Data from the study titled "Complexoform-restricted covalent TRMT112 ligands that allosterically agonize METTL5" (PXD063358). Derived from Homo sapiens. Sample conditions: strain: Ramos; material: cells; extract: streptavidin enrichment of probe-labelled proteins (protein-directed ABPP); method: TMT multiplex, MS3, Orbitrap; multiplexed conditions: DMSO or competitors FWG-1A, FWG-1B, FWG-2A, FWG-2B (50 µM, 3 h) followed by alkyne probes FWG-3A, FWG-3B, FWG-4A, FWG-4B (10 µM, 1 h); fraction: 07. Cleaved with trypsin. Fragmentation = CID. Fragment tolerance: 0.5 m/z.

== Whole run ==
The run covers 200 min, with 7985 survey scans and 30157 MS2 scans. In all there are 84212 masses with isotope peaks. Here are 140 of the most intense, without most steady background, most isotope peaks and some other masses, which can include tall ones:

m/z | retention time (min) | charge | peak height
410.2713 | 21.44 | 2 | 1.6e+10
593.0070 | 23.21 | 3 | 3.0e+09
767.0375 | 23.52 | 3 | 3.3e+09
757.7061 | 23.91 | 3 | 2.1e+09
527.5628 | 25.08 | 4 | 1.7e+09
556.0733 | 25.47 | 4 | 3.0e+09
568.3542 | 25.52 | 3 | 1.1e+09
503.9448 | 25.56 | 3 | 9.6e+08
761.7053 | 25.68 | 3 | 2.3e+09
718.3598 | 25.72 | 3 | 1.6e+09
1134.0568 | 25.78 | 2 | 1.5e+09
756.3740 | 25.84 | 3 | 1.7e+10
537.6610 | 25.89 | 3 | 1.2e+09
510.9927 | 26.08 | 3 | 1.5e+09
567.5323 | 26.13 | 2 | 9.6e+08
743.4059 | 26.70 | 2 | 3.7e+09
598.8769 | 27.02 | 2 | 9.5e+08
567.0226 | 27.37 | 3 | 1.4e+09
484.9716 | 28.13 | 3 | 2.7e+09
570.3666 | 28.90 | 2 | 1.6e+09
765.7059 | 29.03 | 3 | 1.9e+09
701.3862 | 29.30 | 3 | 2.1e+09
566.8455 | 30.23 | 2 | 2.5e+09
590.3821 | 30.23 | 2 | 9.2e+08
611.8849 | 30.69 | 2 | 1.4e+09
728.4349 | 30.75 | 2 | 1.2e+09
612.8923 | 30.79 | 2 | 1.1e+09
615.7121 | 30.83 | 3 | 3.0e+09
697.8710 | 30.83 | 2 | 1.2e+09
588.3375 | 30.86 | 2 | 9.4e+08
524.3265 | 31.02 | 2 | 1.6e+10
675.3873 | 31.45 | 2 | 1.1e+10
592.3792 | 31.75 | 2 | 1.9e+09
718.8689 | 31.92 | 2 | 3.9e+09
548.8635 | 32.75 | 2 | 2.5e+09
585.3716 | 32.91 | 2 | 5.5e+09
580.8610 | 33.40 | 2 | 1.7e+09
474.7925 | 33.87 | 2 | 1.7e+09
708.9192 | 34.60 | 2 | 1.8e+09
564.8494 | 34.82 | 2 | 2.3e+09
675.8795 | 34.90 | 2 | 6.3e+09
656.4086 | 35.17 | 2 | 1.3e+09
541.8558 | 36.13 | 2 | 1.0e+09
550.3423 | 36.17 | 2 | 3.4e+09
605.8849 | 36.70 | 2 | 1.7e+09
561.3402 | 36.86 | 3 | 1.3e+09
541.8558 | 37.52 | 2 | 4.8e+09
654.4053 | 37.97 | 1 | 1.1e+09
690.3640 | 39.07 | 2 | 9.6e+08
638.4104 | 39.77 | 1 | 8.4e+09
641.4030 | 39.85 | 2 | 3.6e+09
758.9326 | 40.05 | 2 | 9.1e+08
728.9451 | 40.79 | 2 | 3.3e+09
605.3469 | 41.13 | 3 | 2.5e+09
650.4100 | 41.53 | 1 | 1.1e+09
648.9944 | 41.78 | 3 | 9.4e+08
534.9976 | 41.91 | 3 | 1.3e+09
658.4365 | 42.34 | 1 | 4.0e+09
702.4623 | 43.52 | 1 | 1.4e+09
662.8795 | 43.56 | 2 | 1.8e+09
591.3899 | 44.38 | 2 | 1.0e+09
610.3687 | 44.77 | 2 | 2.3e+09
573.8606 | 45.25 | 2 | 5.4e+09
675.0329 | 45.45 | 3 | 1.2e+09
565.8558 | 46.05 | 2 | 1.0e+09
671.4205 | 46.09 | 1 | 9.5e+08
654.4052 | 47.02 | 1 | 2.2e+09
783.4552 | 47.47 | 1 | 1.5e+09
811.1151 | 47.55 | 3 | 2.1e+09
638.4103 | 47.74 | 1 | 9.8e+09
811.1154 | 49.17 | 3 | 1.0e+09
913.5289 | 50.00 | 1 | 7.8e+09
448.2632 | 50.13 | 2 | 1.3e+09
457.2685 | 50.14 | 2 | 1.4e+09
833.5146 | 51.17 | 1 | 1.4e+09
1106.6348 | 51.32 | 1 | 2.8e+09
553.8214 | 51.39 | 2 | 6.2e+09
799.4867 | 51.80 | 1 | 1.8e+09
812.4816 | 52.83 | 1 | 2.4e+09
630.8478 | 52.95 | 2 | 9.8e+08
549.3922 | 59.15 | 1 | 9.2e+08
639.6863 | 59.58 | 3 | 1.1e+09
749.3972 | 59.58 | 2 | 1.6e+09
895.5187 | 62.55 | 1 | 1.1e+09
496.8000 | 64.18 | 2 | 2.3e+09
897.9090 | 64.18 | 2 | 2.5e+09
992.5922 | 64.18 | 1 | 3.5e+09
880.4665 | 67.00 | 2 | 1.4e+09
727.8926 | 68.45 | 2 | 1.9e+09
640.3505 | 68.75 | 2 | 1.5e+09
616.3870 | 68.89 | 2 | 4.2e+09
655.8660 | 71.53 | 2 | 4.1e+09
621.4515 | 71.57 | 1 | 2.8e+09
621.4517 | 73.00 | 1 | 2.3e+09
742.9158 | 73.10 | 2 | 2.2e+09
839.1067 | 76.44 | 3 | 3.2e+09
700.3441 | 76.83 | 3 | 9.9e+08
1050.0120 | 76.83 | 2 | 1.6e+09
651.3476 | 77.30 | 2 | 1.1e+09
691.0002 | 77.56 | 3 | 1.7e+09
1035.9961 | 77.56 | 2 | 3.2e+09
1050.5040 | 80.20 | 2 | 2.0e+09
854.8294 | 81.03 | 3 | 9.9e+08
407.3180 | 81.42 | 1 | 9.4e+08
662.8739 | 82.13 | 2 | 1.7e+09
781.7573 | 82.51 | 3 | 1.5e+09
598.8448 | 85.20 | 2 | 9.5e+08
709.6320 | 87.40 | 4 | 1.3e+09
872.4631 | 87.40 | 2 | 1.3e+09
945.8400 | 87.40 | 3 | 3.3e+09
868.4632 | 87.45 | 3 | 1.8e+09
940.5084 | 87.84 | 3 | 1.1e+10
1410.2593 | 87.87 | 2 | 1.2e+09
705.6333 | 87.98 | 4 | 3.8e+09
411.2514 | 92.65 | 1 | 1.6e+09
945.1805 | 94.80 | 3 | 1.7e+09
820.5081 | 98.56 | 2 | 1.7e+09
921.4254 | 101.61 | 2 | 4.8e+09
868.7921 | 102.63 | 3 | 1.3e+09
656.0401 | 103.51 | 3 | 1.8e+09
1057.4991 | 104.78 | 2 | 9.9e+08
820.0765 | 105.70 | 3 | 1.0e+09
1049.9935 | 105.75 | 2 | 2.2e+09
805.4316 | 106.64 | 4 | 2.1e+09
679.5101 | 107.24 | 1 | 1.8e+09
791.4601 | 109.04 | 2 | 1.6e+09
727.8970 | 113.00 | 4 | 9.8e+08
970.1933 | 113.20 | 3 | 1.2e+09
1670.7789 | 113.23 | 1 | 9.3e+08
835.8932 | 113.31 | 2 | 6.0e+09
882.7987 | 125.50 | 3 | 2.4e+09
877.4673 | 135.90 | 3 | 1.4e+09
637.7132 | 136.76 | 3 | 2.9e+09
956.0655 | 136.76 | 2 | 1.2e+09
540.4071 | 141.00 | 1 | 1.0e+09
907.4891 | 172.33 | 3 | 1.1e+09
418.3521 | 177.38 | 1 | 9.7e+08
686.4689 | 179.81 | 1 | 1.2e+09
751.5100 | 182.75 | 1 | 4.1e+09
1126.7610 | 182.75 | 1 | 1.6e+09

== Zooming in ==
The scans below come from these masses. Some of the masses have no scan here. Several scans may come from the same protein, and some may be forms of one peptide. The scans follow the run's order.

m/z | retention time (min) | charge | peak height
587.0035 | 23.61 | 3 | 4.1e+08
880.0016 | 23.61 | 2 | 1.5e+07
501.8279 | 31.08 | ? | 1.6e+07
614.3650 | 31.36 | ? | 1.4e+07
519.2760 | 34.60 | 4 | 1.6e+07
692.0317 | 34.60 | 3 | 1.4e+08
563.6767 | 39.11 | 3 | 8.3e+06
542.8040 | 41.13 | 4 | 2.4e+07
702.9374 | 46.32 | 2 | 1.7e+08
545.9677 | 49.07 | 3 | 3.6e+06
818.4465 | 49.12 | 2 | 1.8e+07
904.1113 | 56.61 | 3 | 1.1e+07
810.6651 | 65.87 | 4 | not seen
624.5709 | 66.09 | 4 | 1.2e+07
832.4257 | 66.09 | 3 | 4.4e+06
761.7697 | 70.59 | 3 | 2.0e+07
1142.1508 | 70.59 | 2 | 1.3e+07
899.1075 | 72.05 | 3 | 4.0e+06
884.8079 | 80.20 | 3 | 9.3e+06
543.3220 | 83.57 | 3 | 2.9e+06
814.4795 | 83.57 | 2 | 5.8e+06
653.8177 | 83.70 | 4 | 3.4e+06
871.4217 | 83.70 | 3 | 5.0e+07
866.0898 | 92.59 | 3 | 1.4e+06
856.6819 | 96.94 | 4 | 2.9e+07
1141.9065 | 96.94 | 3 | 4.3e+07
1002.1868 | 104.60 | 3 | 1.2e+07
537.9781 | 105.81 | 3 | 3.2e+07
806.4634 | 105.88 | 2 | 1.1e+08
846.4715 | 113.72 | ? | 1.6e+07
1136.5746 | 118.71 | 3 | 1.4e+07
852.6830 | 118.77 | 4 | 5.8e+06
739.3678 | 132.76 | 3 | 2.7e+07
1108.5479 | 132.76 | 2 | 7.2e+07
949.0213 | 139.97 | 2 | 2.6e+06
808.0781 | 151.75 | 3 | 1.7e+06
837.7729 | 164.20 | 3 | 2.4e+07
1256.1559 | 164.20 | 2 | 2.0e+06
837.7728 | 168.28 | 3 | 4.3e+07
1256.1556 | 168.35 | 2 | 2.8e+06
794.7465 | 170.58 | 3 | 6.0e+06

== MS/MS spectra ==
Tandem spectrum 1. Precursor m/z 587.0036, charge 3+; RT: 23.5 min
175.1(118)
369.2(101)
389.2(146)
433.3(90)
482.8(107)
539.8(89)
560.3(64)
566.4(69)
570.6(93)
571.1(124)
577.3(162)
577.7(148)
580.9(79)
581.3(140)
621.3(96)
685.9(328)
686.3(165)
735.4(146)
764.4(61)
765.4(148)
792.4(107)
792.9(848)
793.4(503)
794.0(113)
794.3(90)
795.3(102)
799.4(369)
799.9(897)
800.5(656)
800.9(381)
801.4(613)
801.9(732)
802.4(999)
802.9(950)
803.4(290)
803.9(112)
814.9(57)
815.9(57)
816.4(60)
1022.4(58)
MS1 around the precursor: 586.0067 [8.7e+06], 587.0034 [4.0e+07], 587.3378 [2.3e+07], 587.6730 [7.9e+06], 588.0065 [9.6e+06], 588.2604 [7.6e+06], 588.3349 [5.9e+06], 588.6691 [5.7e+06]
Peak labels: y1 +R 175.1, y3 +VD 389.2, y6 +NYE 795.3, y8 +QV 1022.4, b1²⁺ +(tmtpro)-K(tmtpro) 369.2, b2²⁺ +Q 433.3, b3²⁺ +V 482.8, b4²⁺ +N 539.8, b5²⁺ +Y 621.3, b6²⁺ +E 685.9, b7²⁺ +V 735.4, b8²⁺ +D 792.9, prec-H2O³⁺ 581.3
Best candidate: (tmtpro)-K(tmtpro)QVNYEVDR
Certainty: 99%
Protein: Acetyl-CoA carboxylase 1 (ACACA, Q13085)

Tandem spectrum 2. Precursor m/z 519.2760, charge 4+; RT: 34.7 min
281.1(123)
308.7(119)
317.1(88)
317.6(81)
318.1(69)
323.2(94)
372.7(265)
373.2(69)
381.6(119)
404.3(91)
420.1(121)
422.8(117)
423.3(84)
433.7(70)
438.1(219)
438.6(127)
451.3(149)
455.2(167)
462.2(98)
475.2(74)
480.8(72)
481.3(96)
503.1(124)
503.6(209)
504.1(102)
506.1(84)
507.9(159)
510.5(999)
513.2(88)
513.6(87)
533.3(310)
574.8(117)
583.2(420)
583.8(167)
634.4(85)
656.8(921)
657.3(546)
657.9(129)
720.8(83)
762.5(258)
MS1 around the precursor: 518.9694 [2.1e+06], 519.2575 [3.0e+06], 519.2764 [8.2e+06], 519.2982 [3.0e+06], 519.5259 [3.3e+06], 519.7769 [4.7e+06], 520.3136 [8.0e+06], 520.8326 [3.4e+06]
Peak labels: y1 +K(tmtpro) 451.3, y4²⁺ +HYD 433.7, y7²⁺ +QNG 583.2, y8²⁺ +F 656.8, y9²⁺ +Q 720.8, b1 +(tmtpro)-V 404.3, b2 +E 533.3, b3 +T 634.4, b4 +Q 762.5, b6-H2O²⁺ or y6-H2O²⁺ 510.5
Best candidate: (tmtpro)-VETQFQNGHYDK(tmtpro)
Certainty: 99%
Protein: Acetyl-CoA carboxylase 1 (ACACA, Q13085)

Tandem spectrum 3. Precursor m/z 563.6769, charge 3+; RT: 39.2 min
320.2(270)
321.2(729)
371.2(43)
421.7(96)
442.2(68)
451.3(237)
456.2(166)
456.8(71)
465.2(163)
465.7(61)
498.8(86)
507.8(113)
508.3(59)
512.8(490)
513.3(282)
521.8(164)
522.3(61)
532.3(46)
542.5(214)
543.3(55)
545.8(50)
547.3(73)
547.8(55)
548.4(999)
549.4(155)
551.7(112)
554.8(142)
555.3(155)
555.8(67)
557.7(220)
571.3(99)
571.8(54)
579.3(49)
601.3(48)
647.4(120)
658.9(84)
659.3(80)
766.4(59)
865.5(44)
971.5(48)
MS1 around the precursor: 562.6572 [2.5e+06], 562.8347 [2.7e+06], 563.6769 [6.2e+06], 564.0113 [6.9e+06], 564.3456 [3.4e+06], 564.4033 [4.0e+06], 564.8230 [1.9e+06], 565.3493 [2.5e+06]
Peak labels: y1 +K(tmtpro) 451.3, y2 +P 548.4, y3 +V 647.4, b2 +(tmtpro)-EL 547.3, b4²⁺ +HG 371.2, b5²⁺ +T 421.7, b6²⁺ +S 465.2, b7²⁺ +I 521.8, b8²⁺ +V 571.3, b6-H2O²⁺ 456.2, b7-H2O²⁺ 512.8, prec-H2O³⁺ 557.7, y2 M+1 549.4
Best candidate: (tmtpro)-ELHGTSIVPK(tmtpro)
Certainty: 99%
Protein: Lysine-specific demethylase 2A (KDM2A, Q9Y2K7)

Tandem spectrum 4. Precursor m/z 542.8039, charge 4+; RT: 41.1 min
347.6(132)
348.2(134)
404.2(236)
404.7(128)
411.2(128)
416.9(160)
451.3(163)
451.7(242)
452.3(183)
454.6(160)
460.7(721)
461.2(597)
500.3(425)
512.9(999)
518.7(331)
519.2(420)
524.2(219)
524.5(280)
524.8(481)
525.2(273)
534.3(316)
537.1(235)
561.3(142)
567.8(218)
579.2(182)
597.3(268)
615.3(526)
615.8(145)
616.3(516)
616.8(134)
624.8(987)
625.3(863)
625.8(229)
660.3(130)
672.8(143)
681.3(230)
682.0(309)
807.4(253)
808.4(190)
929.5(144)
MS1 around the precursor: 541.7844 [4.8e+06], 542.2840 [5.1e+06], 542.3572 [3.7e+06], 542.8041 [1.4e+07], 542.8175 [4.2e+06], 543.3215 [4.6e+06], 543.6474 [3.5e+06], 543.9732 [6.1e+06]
Peak labels: y4 500.3, y5 +D 615.3, y6²⁺ +K(tmtpro) 524.5, y7²⁺ +S 567.8, y8²⁺ +N 624.8, y9²⁺ +L 681.3, b4 411.2, b6 +SV 597.3, b7²⁺ +P 347.6, b8 +L 807.4, b8²⁺ 404.2, b9²⁺ +L 460.7, b11²⁺ +NS 561.3, b6-H2O 579.2, b9-H2O²⁺ 451.7, y14³⁺ or y8-H2O²⁺ 615.8
Best candidate: SVHSSVPLLNSK(tmtpro)DPIDR
Certainty: 99%
Protein: Acetyl-CoA carboxylase 1 (ACACA, Q13085)

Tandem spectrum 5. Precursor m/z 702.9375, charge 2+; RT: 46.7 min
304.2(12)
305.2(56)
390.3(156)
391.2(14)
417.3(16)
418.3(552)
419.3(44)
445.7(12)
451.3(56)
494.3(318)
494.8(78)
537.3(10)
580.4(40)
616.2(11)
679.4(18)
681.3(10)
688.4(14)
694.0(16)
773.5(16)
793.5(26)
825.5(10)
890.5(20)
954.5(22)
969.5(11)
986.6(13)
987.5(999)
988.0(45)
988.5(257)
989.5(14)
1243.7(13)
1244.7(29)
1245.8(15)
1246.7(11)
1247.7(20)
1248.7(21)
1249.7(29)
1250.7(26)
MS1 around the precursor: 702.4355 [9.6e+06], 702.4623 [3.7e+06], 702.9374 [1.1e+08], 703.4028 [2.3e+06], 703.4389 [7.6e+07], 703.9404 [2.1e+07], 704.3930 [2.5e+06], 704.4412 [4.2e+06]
Peak labels: y1 +K(tmtpro) 451.3, y2 +E 580.4, y3 +V 679.4, y4 +N 793.5, y6 +PP 987.5, y6²⁺ 494.3, b1 +(tmtpro)-I 418.3, b5 825.5, b6 +E 954.5, a1 390.3, b1 M+1 419.3
Best candidate: (tmtpro)-IPPNVEK(tmtpro)
Certainty: 99%
Protein: Acetyl-CoA carboxylase 1 (ACACA, Q13085)

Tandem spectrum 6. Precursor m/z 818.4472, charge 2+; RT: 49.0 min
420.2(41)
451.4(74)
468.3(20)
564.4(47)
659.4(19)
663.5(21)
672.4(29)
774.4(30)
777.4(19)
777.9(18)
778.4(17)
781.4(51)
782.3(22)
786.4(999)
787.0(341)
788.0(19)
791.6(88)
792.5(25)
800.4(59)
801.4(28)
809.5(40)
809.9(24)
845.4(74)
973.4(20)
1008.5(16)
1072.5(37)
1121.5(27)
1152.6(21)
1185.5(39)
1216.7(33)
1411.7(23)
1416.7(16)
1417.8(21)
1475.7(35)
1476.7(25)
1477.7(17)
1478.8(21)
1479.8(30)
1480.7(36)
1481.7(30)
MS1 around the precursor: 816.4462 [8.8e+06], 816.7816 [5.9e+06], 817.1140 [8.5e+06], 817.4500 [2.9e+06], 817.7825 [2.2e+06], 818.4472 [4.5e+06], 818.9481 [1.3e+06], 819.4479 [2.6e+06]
Peak labels: y1 +K(tmtpro) 451.4, y2 +L 564.4, y3 +V 663.5, y4 +Q 791.6, y7 +M(ox)YD 1216.7, b1 +(tmtpro)-D 420.2, b4 +M(ox)YD 845.4, b5 +Q 973.4, b6 +V 1072.5, b7 +L 1185.5, y4-NH3 774.4, prec-H2O²⁺ 809.5, y4 M+1 792.5
Best candidate: (tmtpro)-DM(ox)YDQVLK(tmtpro)
Certainty: 99%
Protein: Acetyl-CoA carboxylase 1 (ACACA, Q13085) (or a close relative)

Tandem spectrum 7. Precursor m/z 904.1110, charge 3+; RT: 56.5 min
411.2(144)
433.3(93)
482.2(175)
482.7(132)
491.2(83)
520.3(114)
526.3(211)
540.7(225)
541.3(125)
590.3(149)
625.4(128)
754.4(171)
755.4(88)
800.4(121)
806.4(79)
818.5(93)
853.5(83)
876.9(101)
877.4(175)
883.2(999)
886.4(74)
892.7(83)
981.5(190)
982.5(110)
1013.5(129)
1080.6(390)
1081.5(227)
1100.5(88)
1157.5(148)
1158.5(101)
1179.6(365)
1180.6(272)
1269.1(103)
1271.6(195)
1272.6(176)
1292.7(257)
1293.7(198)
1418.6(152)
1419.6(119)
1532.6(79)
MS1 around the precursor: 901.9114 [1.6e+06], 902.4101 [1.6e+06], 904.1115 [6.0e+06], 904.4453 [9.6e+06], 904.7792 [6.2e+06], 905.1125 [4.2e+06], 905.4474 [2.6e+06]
Peak labels: y3 +VHR 411.2, y4 +D 526.3, y5 +V 625.4, y6 +E 754.4, y7 +V 853.5, y8 +C(cam) 1013.5, y9 +S 1100.5, y10 +G 1157.5, y11 +N 1271.6, y12 +M(ox) 1418.6, b1 +(tmtpro)-Q 433.3, b2 +S 520.3, b5 +PNS 818.5, b6 +Y 981.5, b7 +V 1080.6, b7²⁺ 540.7, b8 +V 1179.6, b8²⁺ 590.3, b9 +I 1292.7, b12²⁺ +M(ox)NG 806.4, b20²⁺ 1269.1, b5-H2O 800.4, y6 M+1 755.4, b6 M+1 982.5, b7 M+1 1081.5, y10 M+1 1158.5, b8 M+1 1180.6, y11 M+1 1272.6, b9 M+1 1293.7, y12 M+1 1419.6
Best candidate: (tmtpro)-QSPNSYVVIM(ox)NGSC(cam)VEVDVHR
Certainty: 99%
Protein: Acetyl-CoA carboxylase 1 (ACACA, Q13085)

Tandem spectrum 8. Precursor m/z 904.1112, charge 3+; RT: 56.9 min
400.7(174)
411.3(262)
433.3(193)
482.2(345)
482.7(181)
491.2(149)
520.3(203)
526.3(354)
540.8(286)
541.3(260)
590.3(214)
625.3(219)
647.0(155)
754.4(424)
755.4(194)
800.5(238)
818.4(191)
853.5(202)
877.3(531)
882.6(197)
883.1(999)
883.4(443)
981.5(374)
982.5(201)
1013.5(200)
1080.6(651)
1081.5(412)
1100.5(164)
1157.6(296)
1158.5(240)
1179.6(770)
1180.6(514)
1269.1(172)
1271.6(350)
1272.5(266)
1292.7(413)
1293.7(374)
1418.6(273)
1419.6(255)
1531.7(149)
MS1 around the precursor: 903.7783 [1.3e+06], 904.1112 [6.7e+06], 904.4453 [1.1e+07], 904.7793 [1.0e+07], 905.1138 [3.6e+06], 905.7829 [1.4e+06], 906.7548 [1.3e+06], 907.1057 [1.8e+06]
The same precursor as scan 7 and at about the same time. Recurring here: scan 7's y5, y6, y7, y8, y9, y10, y11 and y12.
Peak labels: y3 +VHR 411.3, y4 +D 526.3, y5 +V 625.3, y6 +E 754.4, y7 +V 853.5, y8 +C(cam) 1013.5, y9 +S 1100.5, y10 +G 1157.6, y11 +N 1271.6, y12 +M(ox) 1418.6, y13 +I 1531.7, b1 +(tmtpro)-Q 433.3, b2 +S 520.3, b5 +PNS 818.4, b6 +Y 981.5, b7 +V 1080.6, b7²⁺ 540.8, b8 +V 1179.6, b8²⁺ 590.3, b9 +I 1292.7, b9²⁺ 647.0, b20²⁺ 1269.1, b5-H2O 800.5, y6 M+1 755.4, b6 M+1 982.5, b7 M+1 1081.5, y10 M+1 1158.5, b8 M+1 1180.6, y11 M+1 1272.5, b9 M+1 1293.7, y12 M+1 1419.6
Best candidate: (tmtpro)-QSPNSYVVIM(ox)NGSC(cam)VEVDVHR
Certainty: 99%
Protein: Acetyl-CoA carboxylase 1 (ACACA, Q13085)

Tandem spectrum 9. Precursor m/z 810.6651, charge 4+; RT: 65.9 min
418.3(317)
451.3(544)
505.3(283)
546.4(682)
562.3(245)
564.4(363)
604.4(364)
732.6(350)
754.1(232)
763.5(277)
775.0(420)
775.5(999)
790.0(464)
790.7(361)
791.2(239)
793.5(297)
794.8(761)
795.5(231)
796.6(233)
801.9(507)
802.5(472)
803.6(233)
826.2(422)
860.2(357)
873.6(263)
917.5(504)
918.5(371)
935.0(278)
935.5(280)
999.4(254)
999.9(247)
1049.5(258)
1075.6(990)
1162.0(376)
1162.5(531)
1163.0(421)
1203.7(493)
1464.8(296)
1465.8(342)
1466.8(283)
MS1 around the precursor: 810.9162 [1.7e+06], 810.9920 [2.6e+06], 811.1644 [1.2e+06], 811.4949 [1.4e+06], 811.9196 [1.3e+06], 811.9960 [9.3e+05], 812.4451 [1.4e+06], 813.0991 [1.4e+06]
Peak labels: y12 1464.8, y17²⁺ 999.4, y20²⁺ +PEV 1162.5, b2 +(tmtpro)-SL 505.3, b3 +V 604.4, b4 +Q 732.6, b6 +AN 917.5, y23-H2O³⁺ 873.6, y20³⁺ or a5 775.5, y18²⁺ or y9-H2O 1049.5, b6 M+1 918.5
Best candidate: (tmtpro)-SLVQANPEVAM(ox)DSIIHM(ox)TQHISPTQR
Certainty: 90%
Protein: Acetyl-CoA carboxylase 1 (ACACA, Q13085)

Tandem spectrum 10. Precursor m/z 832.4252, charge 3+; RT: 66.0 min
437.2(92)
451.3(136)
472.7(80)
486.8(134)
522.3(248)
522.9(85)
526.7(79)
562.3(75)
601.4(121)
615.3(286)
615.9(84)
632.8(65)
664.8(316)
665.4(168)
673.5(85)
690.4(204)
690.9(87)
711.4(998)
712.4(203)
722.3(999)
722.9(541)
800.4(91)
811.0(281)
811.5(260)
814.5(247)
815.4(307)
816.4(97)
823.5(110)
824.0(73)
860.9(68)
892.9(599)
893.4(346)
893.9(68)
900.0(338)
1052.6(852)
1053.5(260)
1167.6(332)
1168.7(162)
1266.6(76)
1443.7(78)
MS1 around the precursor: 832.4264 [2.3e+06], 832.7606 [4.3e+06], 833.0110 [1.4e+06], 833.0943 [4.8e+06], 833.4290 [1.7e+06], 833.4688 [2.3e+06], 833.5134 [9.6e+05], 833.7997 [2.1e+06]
Peak labels: y1 +K(tmtpro) 451.3, y3 +PY 711.4, y6 +PED 1052.6, y6²⁺ 526.7, y7 +D 1167.6, y8 +V 1266.6, b4²⁺ 437.2, b5²⁺ +V 486.8, b6²⁺ +A 522.3, b7²⁺ +W 615.3, b8²⁺ +V 664.8, b9 +D 1443.7, b9²⁺ 722.3, b12²⁺ +PED 892.9, y3 M+1 712.4, y6 M+1 1053.5, y7 M+1 1168.7
Best candidate: (tmtpro)-HM(ox)FHVAWVDPEDPYK(tmtpro)
Certainty: 99%
Protein: Acetyl-CoA carboxylase 1 (ACACA, Q13085)

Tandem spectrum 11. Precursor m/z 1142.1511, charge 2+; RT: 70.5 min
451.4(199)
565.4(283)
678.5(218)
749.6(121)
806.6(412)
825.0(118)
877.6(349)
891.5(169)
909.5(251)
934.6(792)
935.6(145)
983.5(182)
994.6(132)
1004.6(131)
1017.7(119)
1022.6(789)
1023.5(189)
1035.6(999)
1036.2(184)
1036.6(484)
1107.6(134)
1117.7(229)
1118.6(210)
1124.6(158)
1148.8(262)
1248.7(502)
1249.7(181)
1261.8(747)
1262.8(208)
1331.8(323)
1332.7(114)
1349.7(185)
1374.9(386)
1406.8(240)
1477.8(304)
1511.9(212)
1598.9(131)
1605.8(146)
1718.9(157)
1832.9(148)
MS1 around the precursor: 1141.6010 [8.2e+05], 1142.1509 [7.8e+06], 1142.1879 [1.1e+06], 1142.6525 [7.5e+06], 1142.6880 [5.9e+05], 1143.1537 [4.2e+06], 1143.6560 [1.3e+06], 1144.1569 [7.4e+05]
Peak labels: y1 +K(tmtpro) 451.4, y2 +N 565.4, y3 +L 678.5, y4 +A 749.6, y5 +G 806.6, y6 +A 877.6, y7 +G 934.6, y8 +T 1035.6, y9 +L 1148.8, y10 +I 1261.8, y11 +L 1374.9, y12 +H 1511.9, y13 +S 1598.9, b8 909.5, b9 +L 1022.6, b11 +IL 1248.7, b12 +T 1349.7, b13 +G 1406.8, b14 +A 1477.8, b16 +GA 1605.8, b17 +L 1718.9, b18 +N 1832.9, y8-H2O 1017.7, b8-H2O 891.5, b9-H2O 1004.6, b10-H2O 1117.7, b12-H2O 1331.8, a9 994.6, a10 1107.6, y7 M+1 935.6, b9 M+1 1023.5, b11 M+1 1249.7, y10 M+1 1262.8
Best candidate: TIQVENSHLILTGAGALNK(tmtpro)
Certainty: 99%
Protein: Acetyl-CoA carboxylase 1 (ACACA, Q13085)

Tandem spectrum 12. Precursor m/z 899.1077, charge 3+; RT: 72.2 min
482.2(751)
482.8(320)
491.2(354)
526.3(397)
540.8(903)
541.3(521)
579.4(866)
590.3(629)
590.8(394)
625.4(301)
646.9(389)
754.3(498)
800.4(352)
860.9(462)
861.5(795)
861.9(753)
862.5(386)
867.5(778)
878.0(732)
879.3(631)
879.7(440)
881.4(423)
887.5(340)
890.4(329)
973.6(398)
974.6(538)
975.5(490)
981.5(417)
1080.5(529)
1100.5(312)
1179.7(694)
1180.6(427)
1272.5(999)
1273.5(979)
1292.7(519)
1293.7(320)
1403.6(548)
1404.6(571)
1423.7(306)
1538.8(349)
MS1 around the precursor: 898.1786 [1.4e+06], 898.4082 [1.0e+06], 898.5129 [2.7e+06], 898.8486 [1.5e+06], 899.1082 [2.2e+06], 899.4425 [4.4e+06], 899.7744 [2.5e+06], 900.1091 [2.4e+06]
Against scan 7, this peptide measures about 15.01 Da lighter. The peaks in common include that scan's b6, b7, b8, b9, y4, y5, y6 and y9. Shifted by that mass: scan 7's y12 to 1403.6.
Peak labels: y4 526.3, y5 +V 625.4, y6 +E 754.3, y9 +SC(cam)V 1100.5, y10²⁺ +G 579.4, y11 +N(deam) 1272.5, y12 +M 1403.6, b6 981.5, b7 +V 1080.5, b8 +V 1179.7, b9 +I 1292.7, b10 +M 1423.7, b11 +N(deam) 1538.8, b5-H2O 800.4, b8 M+1 1180.6, y11 M+1 1273.5, b9 M+1 1293.7, y12 M+1 1404.6
Best candidate: (tmtpro)-QSPNSYVVIMN(deam)GSC(cam)VEVDVHR
Certainty: 98%
Protein: Acetyl-CoA carboxylase 1 (ACACA, Q13085)

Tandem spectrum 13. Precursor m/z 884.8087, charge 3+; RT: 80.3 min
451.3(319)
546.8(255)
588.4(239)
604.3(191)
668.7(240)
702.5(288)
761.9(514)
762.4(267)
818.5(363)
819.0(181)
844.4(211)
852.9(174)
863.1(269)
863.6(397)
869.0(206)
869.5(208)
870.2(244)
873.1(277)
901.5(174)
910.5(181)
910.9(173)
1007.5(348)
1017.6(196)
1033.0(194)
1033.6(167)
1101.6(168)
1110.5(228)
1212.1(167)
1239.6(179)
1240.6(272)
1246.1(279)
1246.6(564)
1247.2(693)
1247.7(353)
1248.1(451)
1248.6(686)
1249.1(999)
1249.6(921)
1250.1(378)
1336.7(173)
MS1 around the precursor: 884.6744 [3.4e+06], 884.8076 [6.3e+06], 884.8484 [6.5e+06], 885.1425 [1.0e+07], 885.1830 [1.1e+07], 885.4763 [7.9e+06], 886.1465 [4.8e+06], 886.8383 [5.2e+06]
Peak labels: y6²⁺ 546.8, y8 +ED 1336.7, y8²⁺ 668.7, y15²⁺ 1110.5, b4 844.4, b5 +Y 1007.5, b15²⁺ 1239.6, y15-H2O²⁺ 1101.6
Best candidate: (tmtpro)-QFTYYPLVEDK(tmtpro)EEVQR
Certainty: 90%
Protein: Nuclear factor NF-kappa-B p100 subunit (NFKB2, Q00653)

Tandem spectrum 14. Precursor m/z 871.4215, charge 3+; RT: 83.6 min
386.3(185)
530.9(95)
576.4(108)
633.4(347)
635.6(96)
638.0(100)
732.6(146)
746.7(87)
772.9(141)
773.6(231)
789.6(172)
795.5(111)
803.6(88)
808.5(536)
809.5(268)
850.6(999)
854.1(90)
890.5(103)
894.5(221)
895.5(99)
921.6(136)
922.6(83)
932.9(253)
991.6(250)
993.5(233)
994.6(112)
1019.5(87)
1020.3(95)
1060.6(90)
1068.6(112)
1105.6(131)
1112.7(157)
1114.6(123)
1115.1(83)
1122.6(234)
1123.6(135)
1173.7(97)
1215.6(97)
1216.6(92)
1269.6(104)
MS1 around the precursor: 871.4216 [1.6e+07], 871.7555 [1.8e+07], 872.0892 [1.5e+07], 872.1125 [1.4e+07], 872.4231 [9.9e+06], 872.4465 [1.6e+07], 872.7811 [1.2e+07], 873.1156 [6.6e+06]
Peak labels: y3 +PNR 386.3, y7 808.5, y8 +L 921.6, y9 +M(ox) 1068.6, y10 +F 1215.6, b4 795.5, b5 +V 894.5, b7 +VE 1122.6, b8 +F 1269.6, b10²⁺ +QF 772.9, b8²⁺ or b3 635.6, y7 M+1 809.5, b5 M+1 895.5, y8 M+1 922.6, b7 M+1 1123.6, y10 M+1 1216.6
Best candidate: (tmtpro)-DNTC(cam)VVEFQFM(ox)LPTSHPNR
Certainty: 99%
Protein: Acetyl-CoA carboxylase 1 (ACACA, Q13085)

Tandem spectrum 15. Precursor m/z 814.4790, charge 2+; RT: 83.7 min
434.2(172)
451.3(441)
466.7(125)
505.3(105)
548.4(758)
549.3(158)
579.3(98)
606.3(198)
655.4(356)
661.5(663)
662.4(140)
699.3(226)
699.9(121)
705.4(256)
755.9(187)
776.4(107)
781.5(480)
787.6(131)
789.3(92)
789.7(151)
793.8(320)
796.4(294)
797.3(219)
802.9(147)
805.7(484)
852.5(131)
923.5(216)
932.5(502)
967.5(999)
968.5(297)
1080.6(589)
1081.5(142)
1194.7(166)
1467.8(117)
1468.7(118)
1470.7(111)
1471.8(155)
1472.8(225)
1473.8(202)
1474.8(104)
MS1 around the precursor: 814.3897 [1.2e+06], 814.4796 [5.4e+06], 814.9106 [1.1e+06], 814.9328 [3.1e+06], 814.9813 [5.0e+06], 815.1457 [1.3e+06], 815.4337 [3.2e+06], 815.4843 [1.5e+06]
Peak labels: y1 +K(tmtpro) 451.3, y2 +P 548.4, y3 +L 661.5, y4 +D 776.4, y5 +F 923.5, y8 +ATV 1194.7, b1 +(tmtpro)-E 434.2, b2 +A 505.3, b3 +T 606.3, b4 +V 705.4, b5 +F 852.5, b6 +D 967.5, b7 +L 1080.6, prec-H2O²⁺ 805.7, y2 M+1 549.3, y3 M+1 662.4, b6 M+1 968.5, b7 M+1 1081.5
Best candidate: (tmtpro)-EATVFDLPK(tmtpro)
Certainty: 99%
Protein: Fidgetin-like protein 1 (FIGNL1, Q6PIW4)

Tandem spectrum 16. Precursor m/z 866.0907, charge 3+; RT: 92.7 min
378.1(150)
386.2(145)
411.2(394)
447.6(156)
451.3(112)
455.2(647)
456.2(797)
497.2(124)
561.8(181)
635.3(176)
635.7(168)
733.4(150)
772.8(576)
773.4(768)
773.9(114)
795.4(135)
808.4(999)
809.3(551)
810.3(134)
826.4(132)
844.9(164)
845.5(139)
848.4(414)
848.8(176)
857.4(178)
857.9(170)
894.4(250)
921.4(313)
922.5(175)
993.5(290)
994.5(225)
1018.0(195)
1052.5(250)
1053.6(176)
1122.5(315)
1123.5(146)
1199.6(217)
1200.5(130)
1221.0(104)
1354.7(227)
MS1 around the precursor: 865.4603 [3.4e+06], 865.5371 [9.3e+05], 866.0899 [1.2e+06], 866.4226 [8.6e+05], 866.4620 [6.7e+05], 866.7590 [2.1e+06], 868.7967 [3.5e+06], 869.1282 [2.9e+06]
Relative to scan 14, the neutral mass is about 15.99 Da lighter. Shared peaks include scan 14's b4, b5, b7, b10²⁺, y3, y7 and y8. Moved by the same mass: scan 14's y9 to 1052.5, y10 to 1199.6.
Peak labels: y3 +PNR 386.2, y7 808.4, y8 +L 921.4, y9 +M 1052.5, y10 +F 1199.6, b3 +(tmtpro)-DNT 635.3, b4 +C(cam) 795.4, b5 +V 894.4, b6 +V 993.5, b7 +E 1122.5, b7²⁺ 561.8, b10²⁺ +FQF 773.4, y7 M+1 809.3, y8 M+1 922.5, b6 M+1 994.5, y9 M+1 1053.6, b7 M+1 1123.5, y10 M+1 1200.5
Best candidate: (tmtpro)-DNTC(cam)VVEFQFMLPTSHPNR
Certainty: 99%
Protein: Acetyl-CoA carboxylase 1 (ACACA, Q13085)

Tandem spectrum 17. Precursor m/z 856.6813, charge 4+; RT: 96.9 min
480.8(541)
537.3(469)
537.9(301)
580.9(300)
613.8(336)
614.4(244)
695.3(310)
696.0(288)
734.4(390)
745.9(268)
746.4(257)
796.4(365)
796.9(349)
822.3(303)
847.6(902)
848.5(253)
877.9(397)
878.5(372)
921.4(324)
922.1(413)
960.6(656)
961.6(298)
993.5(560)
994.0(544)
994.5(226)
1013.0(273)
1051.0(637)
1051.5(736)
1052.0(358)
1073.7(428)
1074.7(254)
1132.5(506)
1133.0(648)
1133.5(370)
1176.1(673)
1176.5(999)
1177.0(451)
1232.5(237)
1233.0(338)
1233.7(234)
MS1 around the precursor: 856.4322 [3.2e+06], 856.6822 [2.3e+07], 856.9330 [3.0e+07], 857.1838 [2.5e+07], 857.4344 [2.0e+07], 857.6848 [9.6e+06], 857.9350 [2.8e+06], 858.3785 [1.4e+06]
Peak labels: y9²⁺ 745.9, y12²⁺ +SYT 921.4, y14²⁺ +GS 993.5, y15²⁺ +D 1051.5, y16²⁺ +Y 1133.0, y17²⁺ +S 1176.1, y18²⁺ +L 1233.0, y18³⁺ 822.3, b5 734.4, b6 +L 847.6, b7 +L 960.6, b8 +L 1073.7, b6 M+1 848.5, b7 M+1 961.6, b8 M+1 1074.7
Best candidate: (tmtpro)-LSDGGLLLSYDGSSYTTYM(ox)K(tmtpro)EEVDR
Certainty: 99%
Protein: Acetyl-CoA carboxylase 1 (ACACA, Q13085)

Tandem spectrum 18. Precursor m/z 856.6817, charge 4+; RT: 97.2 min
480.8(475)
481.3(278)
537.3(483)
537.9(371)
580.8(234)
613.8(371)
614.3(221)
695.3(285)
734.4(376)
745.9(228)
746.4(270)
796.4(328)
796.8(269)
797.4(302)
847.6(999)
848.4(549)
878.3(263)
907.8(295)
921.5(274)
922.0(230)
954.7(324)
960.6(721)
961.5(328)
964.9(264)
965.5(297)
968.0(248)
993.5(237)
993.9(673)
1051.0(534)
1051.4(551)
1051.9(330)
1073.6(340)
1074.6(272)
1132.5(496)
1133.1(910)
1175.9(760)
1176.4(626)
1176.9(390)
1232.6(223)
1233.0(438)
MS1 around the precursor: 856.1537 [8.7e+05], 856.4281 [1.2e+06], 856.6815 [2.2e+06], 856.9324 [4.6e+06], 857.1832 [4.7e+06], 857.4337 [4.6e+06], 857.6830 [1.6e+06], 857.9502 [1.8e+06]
The same precursor as scan 17 and at about the same time. The peaks in common include that scan's b7, b8, y9²⁺, y12²⁺, y14²⁺, y15²⁺, y17²⁺ and y18²⁺.
Peak labels: y9²⁺ 746.4, y11²⁺ +YT 878.3, y12²⁺ +S 921.5, y13²⁺ +S 965.5, y14²⁺ +G 993.9, y15²⁺ +D 1051.4, y16²⁺ +Y 1132.5, y17²⁺ +S 1175.9, y18²⁺ +L 1233.0, b5 734.4, b6 +L 847.6, b7 +L 960.6, b8 +L 1073.6, y8²⁺ or y15-H2O³⁺ 695.3, b6 M+1 848.4, b7 M+1 961.5, b8 M+1 1074.6
Best candidate: (tmtpro)-LSDGGLLLSYDGSSYTTYM(ox)K(tmtpro)EEVDR
Certainty: 99%
Protein: Acetyl-CoA carboxylase 1 (ACACA, Q13085)

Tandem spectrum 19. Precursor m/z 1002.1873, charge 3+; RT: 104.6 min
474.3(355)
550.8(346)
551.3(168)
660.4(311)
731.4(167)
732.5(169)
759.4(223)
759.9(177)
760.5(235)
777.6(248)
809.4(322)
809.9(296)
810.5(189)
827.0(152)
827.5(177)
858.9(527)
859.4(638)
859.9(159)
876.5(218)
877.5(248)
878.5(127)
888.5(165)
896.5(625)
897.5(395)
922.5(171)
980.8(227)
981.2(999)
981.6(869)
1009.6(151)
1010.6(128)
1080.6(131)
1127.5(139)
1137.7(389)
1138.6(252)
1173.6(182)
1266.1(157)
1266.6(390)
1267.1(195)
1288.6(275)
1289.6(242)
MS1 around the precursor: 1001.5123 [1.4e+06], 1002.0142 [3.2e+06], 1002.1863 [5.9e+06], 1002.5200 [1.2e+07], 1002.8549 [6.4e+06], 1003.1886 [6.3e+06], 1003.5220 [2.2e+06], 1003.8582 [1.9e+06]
Peak labels: y4 474.3, y6 +AD 660.4, y7 +V 759.4, y8 +H 896.5, y9 +L 1009.6, y10 +A 1080.6, y11 +G 1137.7, y12 +C(triox) 1288.6, b4 732.5, b5 +R 888.5, b7²⁺ +PD 550.8, b10²⁺ +TM(ox)L 731.4, b11²⁺ +G 759.9, b12²⁺ +V 809.4, b13²⁺ +V 859.4, b21²⁺ 1266.6, b19²⁺ or a8 1173.6, y8 M+1 897.5, y11 M+1 1138.6, y12 M+1 1289.6
Best candidate: (tmtpro)-VQAERPDTM(ox)LGVVC(triox)GALHVADVSLR
Certainty: 90%
Protein: Acetyl-CoA carboxylase 1 (ACACA, Q13085)

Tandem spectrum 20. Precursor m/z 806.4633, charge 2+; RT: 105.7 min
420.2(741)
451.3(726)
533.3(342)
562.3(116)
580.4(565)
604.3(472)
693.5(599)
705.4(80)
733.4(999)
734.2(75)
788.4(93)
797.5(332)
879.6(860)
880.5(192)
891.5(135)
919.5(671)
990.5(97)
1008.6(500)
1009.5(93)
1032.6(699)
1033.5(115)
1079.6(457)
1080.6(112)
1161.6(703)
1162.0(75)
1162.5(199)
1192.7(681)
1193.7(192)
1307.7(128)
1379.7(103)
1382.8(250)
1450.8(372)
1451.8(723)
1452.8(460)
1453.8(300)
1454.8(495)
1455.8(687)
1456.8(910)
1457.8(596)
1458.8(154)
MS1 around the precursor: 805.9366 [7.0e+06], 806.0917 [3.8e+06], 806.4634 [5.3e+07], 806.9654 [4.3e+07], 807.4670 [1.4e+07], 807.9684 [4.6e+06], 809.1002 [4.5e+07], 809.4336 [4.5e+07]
Peak labels: y1 +K(tmtpro) 451.3, y2 +E 580.4, y3 +L 693.5, y4 +W 879.6, y5 +E 1008.6, y6 +A 1079.6, y7 +L 1192.7, b1 +(tmtpro)-D 420.2, b2 +L 533.3, b3 +A 604.3, b4 +E 733.4, b5 +W 919.5, b6 +L 1032.6, b7 +E 1161.6, y2-H2O 562.3, y5-H2O 990.5, a4 705.4, a5 891.5, prec-H2O²⁺ 797.5, y4 M+1 880.5, y5 M+1 1009.5, b6 M+1 1033.5, y6 M+1 1080.6, y7 M+1 1193.7
Best candidate: (tmtpro)-DLAEWLEK(tmtpro)
Certainty: 99%
Protein: Acetyl-CoA carboxylase 1 (ACACA, Q13085)

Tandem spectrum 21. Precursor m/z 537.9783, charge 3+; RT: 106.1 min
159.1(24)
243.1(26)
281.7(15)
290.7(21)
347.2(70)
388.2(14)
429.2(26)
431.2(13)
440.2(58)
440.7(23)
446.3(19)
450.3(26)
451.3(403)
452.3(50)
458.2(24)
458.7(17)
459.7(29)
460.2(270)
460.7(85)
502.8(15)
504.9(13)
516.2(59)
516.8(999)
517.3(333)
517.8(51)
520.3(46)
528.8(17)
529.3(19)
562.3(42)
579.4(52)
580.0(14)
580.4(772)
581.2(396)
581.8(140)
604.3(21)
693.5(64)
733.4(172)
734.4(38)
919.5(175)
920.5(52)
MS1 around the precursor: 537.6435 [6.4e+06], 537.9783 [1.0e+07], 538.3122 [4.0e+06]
Same neutral mass as scan 20, at another charge and at about the same time. Shared peaks include scan 20's b3, b4, b5, y1, y2 and y3.
Peak labels: y1 +K(tmtpro) 451.3, y2 +E 580.4, y2²⁺ 290.7, y3 +L 693.5, y3²⁺ 347.2, y4²⁺ +W 440.2, b3 +(tmtpro)-DLA 604.3, b4 +E 733.4, b5 +W 919.5, b5²⁺ 460.2, b6²⁺ +L 516.8, b7²⁺ +E 581.8, y2-H2O 562.3, W immonium 159.1, y1 M+1 452.3, y2 M+1 581.2, b4 M+1 734.4, b5 M+1 920.5
Best candidate: (tmtpro)-DLAEWLEK(tmtpro)
Certainty: 99%
Protein: Acetyl-CoA carboxylase 1 (ACACA, Q13085)

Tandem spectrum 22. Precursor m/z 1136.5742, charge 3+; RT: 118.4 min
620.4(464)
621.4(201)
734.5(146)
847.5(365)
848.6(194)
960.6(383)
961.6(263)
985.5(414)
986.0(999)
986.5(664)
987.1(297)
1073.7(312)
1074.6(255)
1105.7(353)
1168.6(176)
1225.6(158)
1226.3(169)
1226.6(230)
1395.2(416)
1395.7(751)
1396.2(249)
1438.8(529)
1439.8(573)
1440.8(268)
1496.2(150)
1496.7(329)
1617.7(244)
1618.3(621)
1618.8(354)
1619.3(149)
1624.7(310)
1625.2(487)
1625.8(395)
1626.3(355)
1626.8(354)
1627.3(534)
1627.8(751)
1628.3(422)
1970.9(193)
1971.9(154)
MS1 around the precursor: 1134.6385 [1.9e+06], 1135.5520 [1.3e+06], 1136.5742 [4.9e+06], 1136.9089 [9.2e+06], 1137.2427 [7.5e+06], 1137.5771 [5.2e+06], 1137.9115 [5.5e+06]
Compared with scan 17, the neutral mass is about 16.00 Da lighter. The peaks in common include scan 17's b5, b6, b7 and b8. Shifted by that mass, divided by the ion's charge: that scan's y14²⁺ to 985.5.
Peak labels: y14²⁺ 985.5, y24²⁺ 1496.2, b3 +(tmtpro)-LSD 620.4, b5 +GG 734.5, b6 +L 847.5, b7 +L 960.6, b8 +L 1073.7, b11 +SYD 1438.8, b24²⁺ 1617.7, b3 M+1 621.4, b6 M+1 848.6, b7 M+1 961.6, b8 M+1 1074.6, b11 M+1 1439.8
Best candidate: (tmtpro)-LSDGGLLLSYDGSSYTTYMK(tmtpro)EEVDR
Certainty: 90%
Protein: Acetyl-CoA carboxylase 1 (ACACA, Q13085)

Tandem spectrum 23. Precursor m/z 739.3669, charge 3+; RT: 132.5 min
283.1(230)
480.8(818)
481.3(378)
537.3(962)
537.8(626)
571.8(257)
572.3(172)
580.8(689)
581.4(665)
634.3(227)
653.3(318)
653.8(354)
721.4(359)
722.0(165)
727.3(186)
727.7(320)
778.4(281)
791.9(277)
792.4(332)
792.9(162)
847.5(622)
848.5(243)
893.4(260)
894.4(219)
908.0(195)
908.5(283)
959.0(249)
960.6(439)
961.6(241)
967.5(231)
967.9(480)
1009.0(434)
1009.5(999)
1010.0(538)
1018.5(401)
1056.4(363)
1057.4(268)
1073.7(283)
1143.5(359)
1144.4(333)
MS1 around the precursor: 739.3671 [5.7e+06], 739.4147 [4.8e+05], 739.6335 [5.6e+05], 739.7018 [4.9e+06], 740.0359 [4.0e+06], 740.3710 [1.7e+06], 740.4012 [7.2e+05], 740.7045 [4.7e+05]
Against scan 22, the neutral mass is about 1191.62 Da lighter. Shared peaks include that scan's b6, b7 and b8.
Peak labels: y2 +TY 283.1, y5 +SYT 634.3, y6 +S 721.4, y7 +G 778.4, y8 +D 893.4, y9 +Y 1056.4, y10 +S 1143.5, b6 847.5, b7 +L 960.6, b8 +L 1073.7, b9²⁺ +S 580.8, b13²⁺ 792.4, b16²⁺ +SYT 967.9, b17²⁺ +T 1018.5, b9-H2O²⁺ 571.8, b15-H2O²⁺ 908.0, b17-H2O²⁺ 1009.0, b16-H2O²⁺ or b16-NH3²⁺ 959.0, b6 M+1 848.5, b7 M+1 961.6, y9 M+1 1057.4
Best candidate: (tmtpro)-LSDGGLLLSYDGSSYTTY
Certainty: 99%
Protein: Acetyl-CoA carboxylase 1 (ACACA, Q13085)

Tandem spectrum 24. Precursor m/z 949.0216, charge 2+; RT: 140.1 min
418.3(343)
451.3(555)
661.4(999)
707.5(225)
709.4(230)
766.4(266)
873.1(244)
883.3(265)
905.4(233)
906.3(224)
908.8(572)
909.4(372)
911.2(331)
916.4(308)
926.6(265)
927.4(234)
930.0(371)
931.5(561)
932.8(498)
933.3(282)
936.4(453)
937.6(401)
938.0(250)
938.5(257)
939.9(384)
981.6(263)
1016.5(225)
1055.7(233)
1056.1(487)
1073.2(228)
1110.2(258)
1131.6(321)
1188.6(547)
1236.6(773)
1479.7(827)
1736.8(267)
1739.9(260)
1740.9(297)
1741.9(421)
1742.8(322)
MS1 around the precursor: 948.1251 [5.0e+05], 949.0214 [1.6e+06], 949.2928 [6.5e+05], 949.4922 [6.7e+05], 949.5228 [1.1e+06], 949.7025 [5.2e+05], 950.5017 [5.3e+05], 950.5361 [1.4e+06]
Peak labels: y5 661.4, y7 +ED 905.4, y9 +PQ(deam) 1131.6, y10 +G 1188.6, y13 +GSF 1479.7, b1 +(tmtpro)-I 418.3, b4 +GSF 709.4, b5 +G 766.4, b9 1236.6, y8-H2O 1016.5, prec-H2O²⁺ 939.9
Best candidate: (tmtpro)-IGSFGPQ(deam)EDLLFLR
Certainty: 75%
Protein: Acetyl-CoA carboxylase 1 (ACACA, Q13085), if the peptide is right

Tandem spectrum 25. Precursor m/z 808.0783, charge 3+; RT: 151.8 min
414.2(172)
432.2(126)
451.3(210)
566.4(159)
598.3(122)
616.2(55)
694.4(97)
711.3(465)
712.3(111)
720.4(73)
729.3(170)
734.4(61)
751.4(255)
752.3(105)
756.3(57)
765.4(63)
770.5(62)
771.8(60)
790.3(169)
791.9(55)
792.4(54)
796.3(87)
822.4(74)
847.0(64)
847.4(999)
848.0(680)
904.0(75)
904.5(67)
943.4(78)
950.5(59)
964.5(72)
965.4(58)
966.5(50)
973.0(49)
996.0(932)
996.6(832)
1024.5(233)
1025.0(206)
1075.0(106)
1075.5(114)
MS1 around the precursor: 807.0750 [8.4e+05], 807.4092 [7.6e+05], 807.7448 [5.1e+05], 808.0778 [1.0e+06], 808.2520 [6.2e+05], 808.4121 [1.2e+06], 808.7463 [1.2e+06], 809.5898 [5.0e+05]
Peak labels: y1 +K(tmtpro) 451.3, y2 +D 566.4, y3 +Q 694.4, y4 +G 751.4, y5 +A 822.4, y7 +GA 950.5, y11²⁺ 720.4, y14²⁺ +PSA 847.4, y15²⁺ +L 904.0, y17²⁺ +PS 996.0, y18²⁺ +G 1024.5, y19²⁺ +T 1075.5, b4 432.2, b6 +PS 616.2, b7 +L 729.3, b15²⁺ 765.4, y4-NH3 734.4, b4-H2O 414.2, b6-H2O 598.3, b7-H2O 711.3, b16-H2O²⁺ 791.9, b7-H2O M+1 712.3, y4 M+1 752.3
Best candidate: (ac)-AC(cam)TGPSLPSAFDILGAAGQDK(tmtpro)
Certainty: 99%
Protein: TIR domain-containing adapter molecule 1 (TICAM1, Q8IUC6)

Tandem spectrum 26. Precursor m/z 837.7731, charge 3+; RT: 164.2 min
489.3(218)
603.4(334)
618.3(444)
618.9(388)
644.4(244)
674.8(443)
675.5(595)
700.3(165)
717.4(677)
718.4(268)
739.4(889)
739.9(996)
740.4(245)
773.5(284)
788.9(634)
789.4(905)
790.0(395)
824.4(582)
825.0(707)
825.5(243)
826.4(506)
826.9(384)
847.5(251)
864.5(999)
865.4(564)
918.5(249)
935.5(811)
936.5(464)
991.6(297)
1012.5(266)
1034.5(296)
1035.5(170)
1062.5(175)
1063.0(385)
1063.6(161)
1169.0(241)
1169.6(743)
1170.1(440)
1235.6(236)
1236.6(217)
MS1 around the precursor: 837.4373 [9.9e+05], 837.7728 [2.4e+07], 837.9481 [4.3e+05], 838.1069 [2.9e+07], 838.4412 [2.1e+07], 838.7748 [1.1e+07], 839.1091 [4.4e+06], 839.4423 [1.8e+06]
Peak labels: y4 489.3, y5 +N 603.4, y6 +N 717.4, y7 +F 864.5, y8 +A 935.5, y9 +V 1034.5, b3 +(tmtpro)-LLL 644.4, b4 +E 773.5, b6 +AM(ox) 991.6, b8 +DE 1235.6, b9²⁺ +L 674.8, b10²⁺ +E 739.9, b11²⁺ +V 789.4, b12²⁺ +A 824.4, b15²⁺ +FNN 1012.5, b16²⁺ +T 1063.0, b18²⁺ +NV 1169.6, y6-NH3 700.3, y7-NH3 847.5, y8-NH3 918.5, y6 M+1 718.4, y7 M+1 865.4, y8 M+1 936.5, y9 M+1 1035.5, b8 M+1 1236.6
Best candidate: (tmtpro)-LLLEAM(ox)DELEVAFNNTNVR
Certainty: 99%
Protein: Acetyl-CoA carboxylase 1 (ACACA, Q13085)

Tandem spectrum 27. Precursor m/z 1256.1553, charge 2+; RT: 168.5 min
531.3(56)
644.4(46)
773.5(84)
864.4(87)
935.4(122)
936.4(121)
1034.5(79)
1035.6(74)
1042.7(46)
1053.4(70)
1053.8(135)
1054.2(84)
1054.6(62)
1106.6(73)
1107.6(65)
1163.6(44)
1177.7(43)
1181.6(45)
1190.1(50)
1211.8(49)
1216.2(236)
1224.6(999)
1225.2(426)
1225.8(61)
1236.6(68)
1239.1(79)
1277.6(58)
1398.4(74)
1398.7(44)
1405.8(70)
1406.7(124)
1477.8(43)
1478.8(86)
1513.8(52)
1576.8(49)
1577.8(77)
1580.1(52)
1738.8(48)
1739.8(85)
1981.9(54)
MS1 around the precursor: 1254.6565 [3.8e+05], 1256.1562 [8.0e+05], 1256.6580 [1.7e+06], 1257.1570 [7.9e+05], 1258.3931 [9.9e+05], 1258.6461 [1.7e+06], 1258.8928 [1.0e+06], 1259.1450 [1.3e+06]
The same neutral mass as scan 26, in a different charge state, but 4 min later. Shared peaks include that scan's b3, b4, y7, y8 and y9.
Peak labels: y7 864.4, y8 +A 935.4, y9 +V 1034.5, y10 +E 1163.6, y12 +EL 1405.8, y15 +AM(ox)D 1738.8, b2 +(tmtpro)-LL 531.3, b3 +L 644.4, b4 +E 773.5, b7 +AM(ox)D 1106.6, b10 +ELE 1477.8, b11 +V 1576.8
Best candidate: (tmtpro)-LLLEAM(ox)DELEVAFNNTNVR
Certainty: 90%
Protein: Acetyl-CoA carboxylase 1 (ACACA, Q13085)

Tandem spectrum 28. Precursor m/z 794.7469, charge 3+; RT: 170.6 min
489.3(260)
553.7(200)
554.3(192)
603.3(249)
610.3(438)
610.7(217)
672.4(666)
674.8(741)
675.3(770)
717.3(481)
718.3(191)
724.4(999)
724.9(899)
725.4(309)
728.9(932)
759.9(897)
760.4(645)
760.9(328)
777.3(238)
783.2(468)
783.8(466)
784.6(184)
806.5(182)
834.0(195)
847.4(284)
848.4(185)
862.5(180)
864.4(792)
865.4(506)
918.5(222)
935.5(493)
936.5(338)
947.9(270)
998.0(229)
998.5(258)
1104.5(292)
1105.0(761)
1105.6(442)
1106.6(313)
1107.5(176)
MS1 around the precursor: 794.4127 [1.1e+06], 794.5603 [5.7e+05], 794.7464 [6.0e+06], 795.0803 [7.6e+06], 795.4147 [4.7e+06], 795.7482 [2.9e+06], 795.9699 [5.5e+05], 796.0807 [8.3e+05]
Against scan 26, the neutral mass is about 129.08 Da lighter. Recurring here: scan 26's y4, y5, y6, y7 and y8. Shifted by that mass, divided by the ion's charge: that scan's b6 to 862.5 (b5 here), b10²⁺ to 675.3 (b9²⁺ here), b11²⁺ to 724.4 (b10²⁺ here), b12²⁺ to 759.9 (b11²⁺ here), b15²⁺ to 947.9 (b14²⁺ here).
Peak labels: y4 489.3, y5 +N 603.3, y6 +N 717.3, y7 +F 864.4, y8 +A 935.5, b5 862.5, b7²⁺ +DE 553.7, b9²⁺ +LE 675.3, b10²⁺ +V 724.4, b11²⁺ +A 759.9, b14²⁺ +FNN 947.9, b15²⁺ +T 998.5, b17²⁺ +NV 1105.0, y7-NH3 847.4, y6 M+1 718.3, y7-NH3 M+1 848.4, y7 M+1 865.4, y8 M+1 936.5
Best candidate: (tmtpro)-LLEAMDELEVAFNNTNVR
Certainty: 90%
Protein: Acetyl-CoA carboxylase 1 (ACACA, Q13085)

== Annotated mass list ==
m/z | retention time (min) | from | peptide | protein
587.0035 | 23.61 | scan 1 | (tmtpro)-K(tmtpro)QVNYEVDR | ACACA
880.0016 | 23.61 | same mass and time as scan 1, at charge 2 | (tmtpro)-K(tmtpro)QVNYEVDR | ACACA
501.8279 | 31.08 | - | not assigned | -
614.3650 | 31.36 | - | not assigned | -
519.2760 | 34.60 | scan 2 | (tmtpro)-VETQFQNGHYDK(tmtpro) | ACACA
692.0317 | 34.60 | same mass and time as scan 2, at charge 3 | (tmtpro)-VETQFQNGHYDK(tmtpro) | ACACA
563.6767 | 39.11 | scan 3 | (tmtpro)-ELHGTSIVPK(tmtpro) | KDM2A
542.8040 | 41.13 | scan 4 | SVHSSVPLLNSK(tmtpro)DPIDR | ACACA
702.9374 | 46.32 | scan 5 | (tmtpro)-IPPNVEK(tmtpro) | ACACA
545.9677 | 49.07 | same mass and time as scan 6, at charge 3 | (tmtpro)-DM(ox)YDQVLK(tmtpro) | ACACA (or a close relative)
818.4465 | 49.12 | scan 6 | (tmtpro)-DM(ox)YDQVLK(tmtpro) | ACACA (or a close relative)
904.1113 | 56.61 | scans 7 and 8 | (tmtpro)-QSPNSYVVIM(ox)NGSC(cam)VEVDVHR | ACACA
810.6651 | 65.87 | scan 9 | (tmtpro)-SLVQANPEVAM(ox)DSIIHM(ox)TQHISPTQR | ACACA
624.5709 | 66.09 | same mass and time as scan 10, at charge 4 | (tmtpro)-HM(ox)FHVAWVDPEDPYK(tmtpro) | ACACA
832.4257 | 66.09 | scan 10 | (tmtpro)-HM(ox)FHVAWVDPEDPYK(tmtpro) | ACACA
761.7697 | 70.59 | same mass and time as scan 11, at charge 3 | TIQVENSHLILTGAGALNK(tmtpro) | ACACA
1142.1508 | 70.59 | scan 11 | TIQVENSHLILTGAGALNK(tmtpro) | ACACA
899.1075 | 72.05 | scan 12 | (tmtpro)-QSPNSYVVIMN(deam)GSC(cam)VEVDVHR | ACACA
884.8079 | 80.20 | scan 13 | (tmtpro)-QFTYYPLVEDK(tmtpro)EEVQR | NFKB2
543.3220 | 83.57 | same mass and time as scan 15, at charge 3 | (tmtpro)-EATVFDLPK(tmtpro) | FIGNL1
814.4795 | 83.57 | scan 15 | (tmtpro)-EATVFDLPK(tmtpro) | FIGNL1
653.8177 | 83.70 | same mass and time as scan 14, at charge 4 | (tmtpro)-DNTC(cam)VVEFQFM(ox)LPTSHPNR | ACACA
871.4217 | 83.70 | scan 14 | (tmtpro)-DNTC(cam)VVEFQFM(ox)LPTSHPNR | ACACA
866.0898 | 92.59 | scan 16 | (tmtpro)-DNTC(cam)VVEFQFMLPTSHPNR | ACACA
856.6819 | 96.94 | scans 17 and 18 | (tmtpro)-LSDGGLLLSYDGSSYTTYM(ox)K(tmtpro)EEVDR | ACACA
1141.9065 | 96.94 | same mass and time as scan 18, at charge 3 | (tmtpro)-LSDGGLLLSYDGSSYTTYM(ox)K(tmtpro)EEVDR | ACACA
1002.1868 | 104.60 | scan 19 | (tmtpro)-VQAERPDTM(ox)LGVVC(triox)GALHVADVSLR | ACACA
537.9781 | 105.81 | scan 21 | (tmtpro)-DLAEWLEK(tmtpro) | ACACA
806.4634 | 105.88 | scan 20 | (tmtpro)-DLAEWLEK(tmtpro) | ACACA
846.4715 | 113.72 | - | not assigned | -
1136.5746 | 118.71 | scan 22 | (tmtpro)-LSDGGLLLSYDGSSYTTYMK(tmtpro)EEVDR | ACACA
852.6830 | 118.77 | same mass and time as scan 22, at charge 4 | (tmtpro)-LSDGGLLLSYDGSSYTTYMK(tmtpro)EEVDR | ACACA
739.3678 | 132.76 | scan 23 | (tmtpro)-LSDGGLLLSYDGSSYTTY | ACACA
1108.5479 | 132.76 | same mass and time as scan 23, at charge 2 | (tmtpro)-LSDGGLLLSYDGSSYTTY | ACACA
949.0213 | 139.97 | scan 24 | (tmtpro)-IGSFGPQ(deam)EDLLFLR (uncertain) | ACACA, if the peptide is right
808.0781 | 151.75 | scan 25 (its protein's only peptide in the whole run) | (ac)-AC(cam)TGPSLPSAFDILGAAGQDK(tmtpro) | TICAM1 (rests on one peptide)
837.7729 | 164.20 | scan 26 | (tmtpro)-LLLEAM(ox)DELEVAFNNTNVR | ACACA
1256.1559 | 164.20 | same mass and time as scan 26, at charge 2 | (tmtpro)-LLLEAM(ox)DELEVAFNNTNVR | ACACA
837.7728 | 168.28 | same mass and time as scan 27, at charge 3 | (tmtpro)-LLLEAM(ox)DELEVAFNNTNVR | ACACA
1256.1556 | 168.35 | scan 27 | (tmtpro)-LLLEAM(ox)DELEVAFNNTNVR | ACACA
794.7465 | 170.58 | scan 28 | (tmtpro)-LLEAMDELEVAFNNTNVR | ACACA

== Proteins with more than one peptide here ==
- Scans 1, 2, 4, 5, 6, 7, 8, 9, 10, 11, 12, 14, 16, 17, 18, 19, 20, 21, 22, 23, 26, 27 and 28: 16 peptides of Acetyl-CoA carboxylase 1 (ACACA, Q13085). These scans cover residues 621-645, 688-733, 910-916, 997-1008, 1173-1191, 1338-1346, 1449-1467, 1732-1746, 1838-1856, 1905-1921, 2055-2062, 2269-2276 and 2306-2331 of its 2346 residues. 1 of the peptides could also come from a close relative. Scan 24 may belong here too.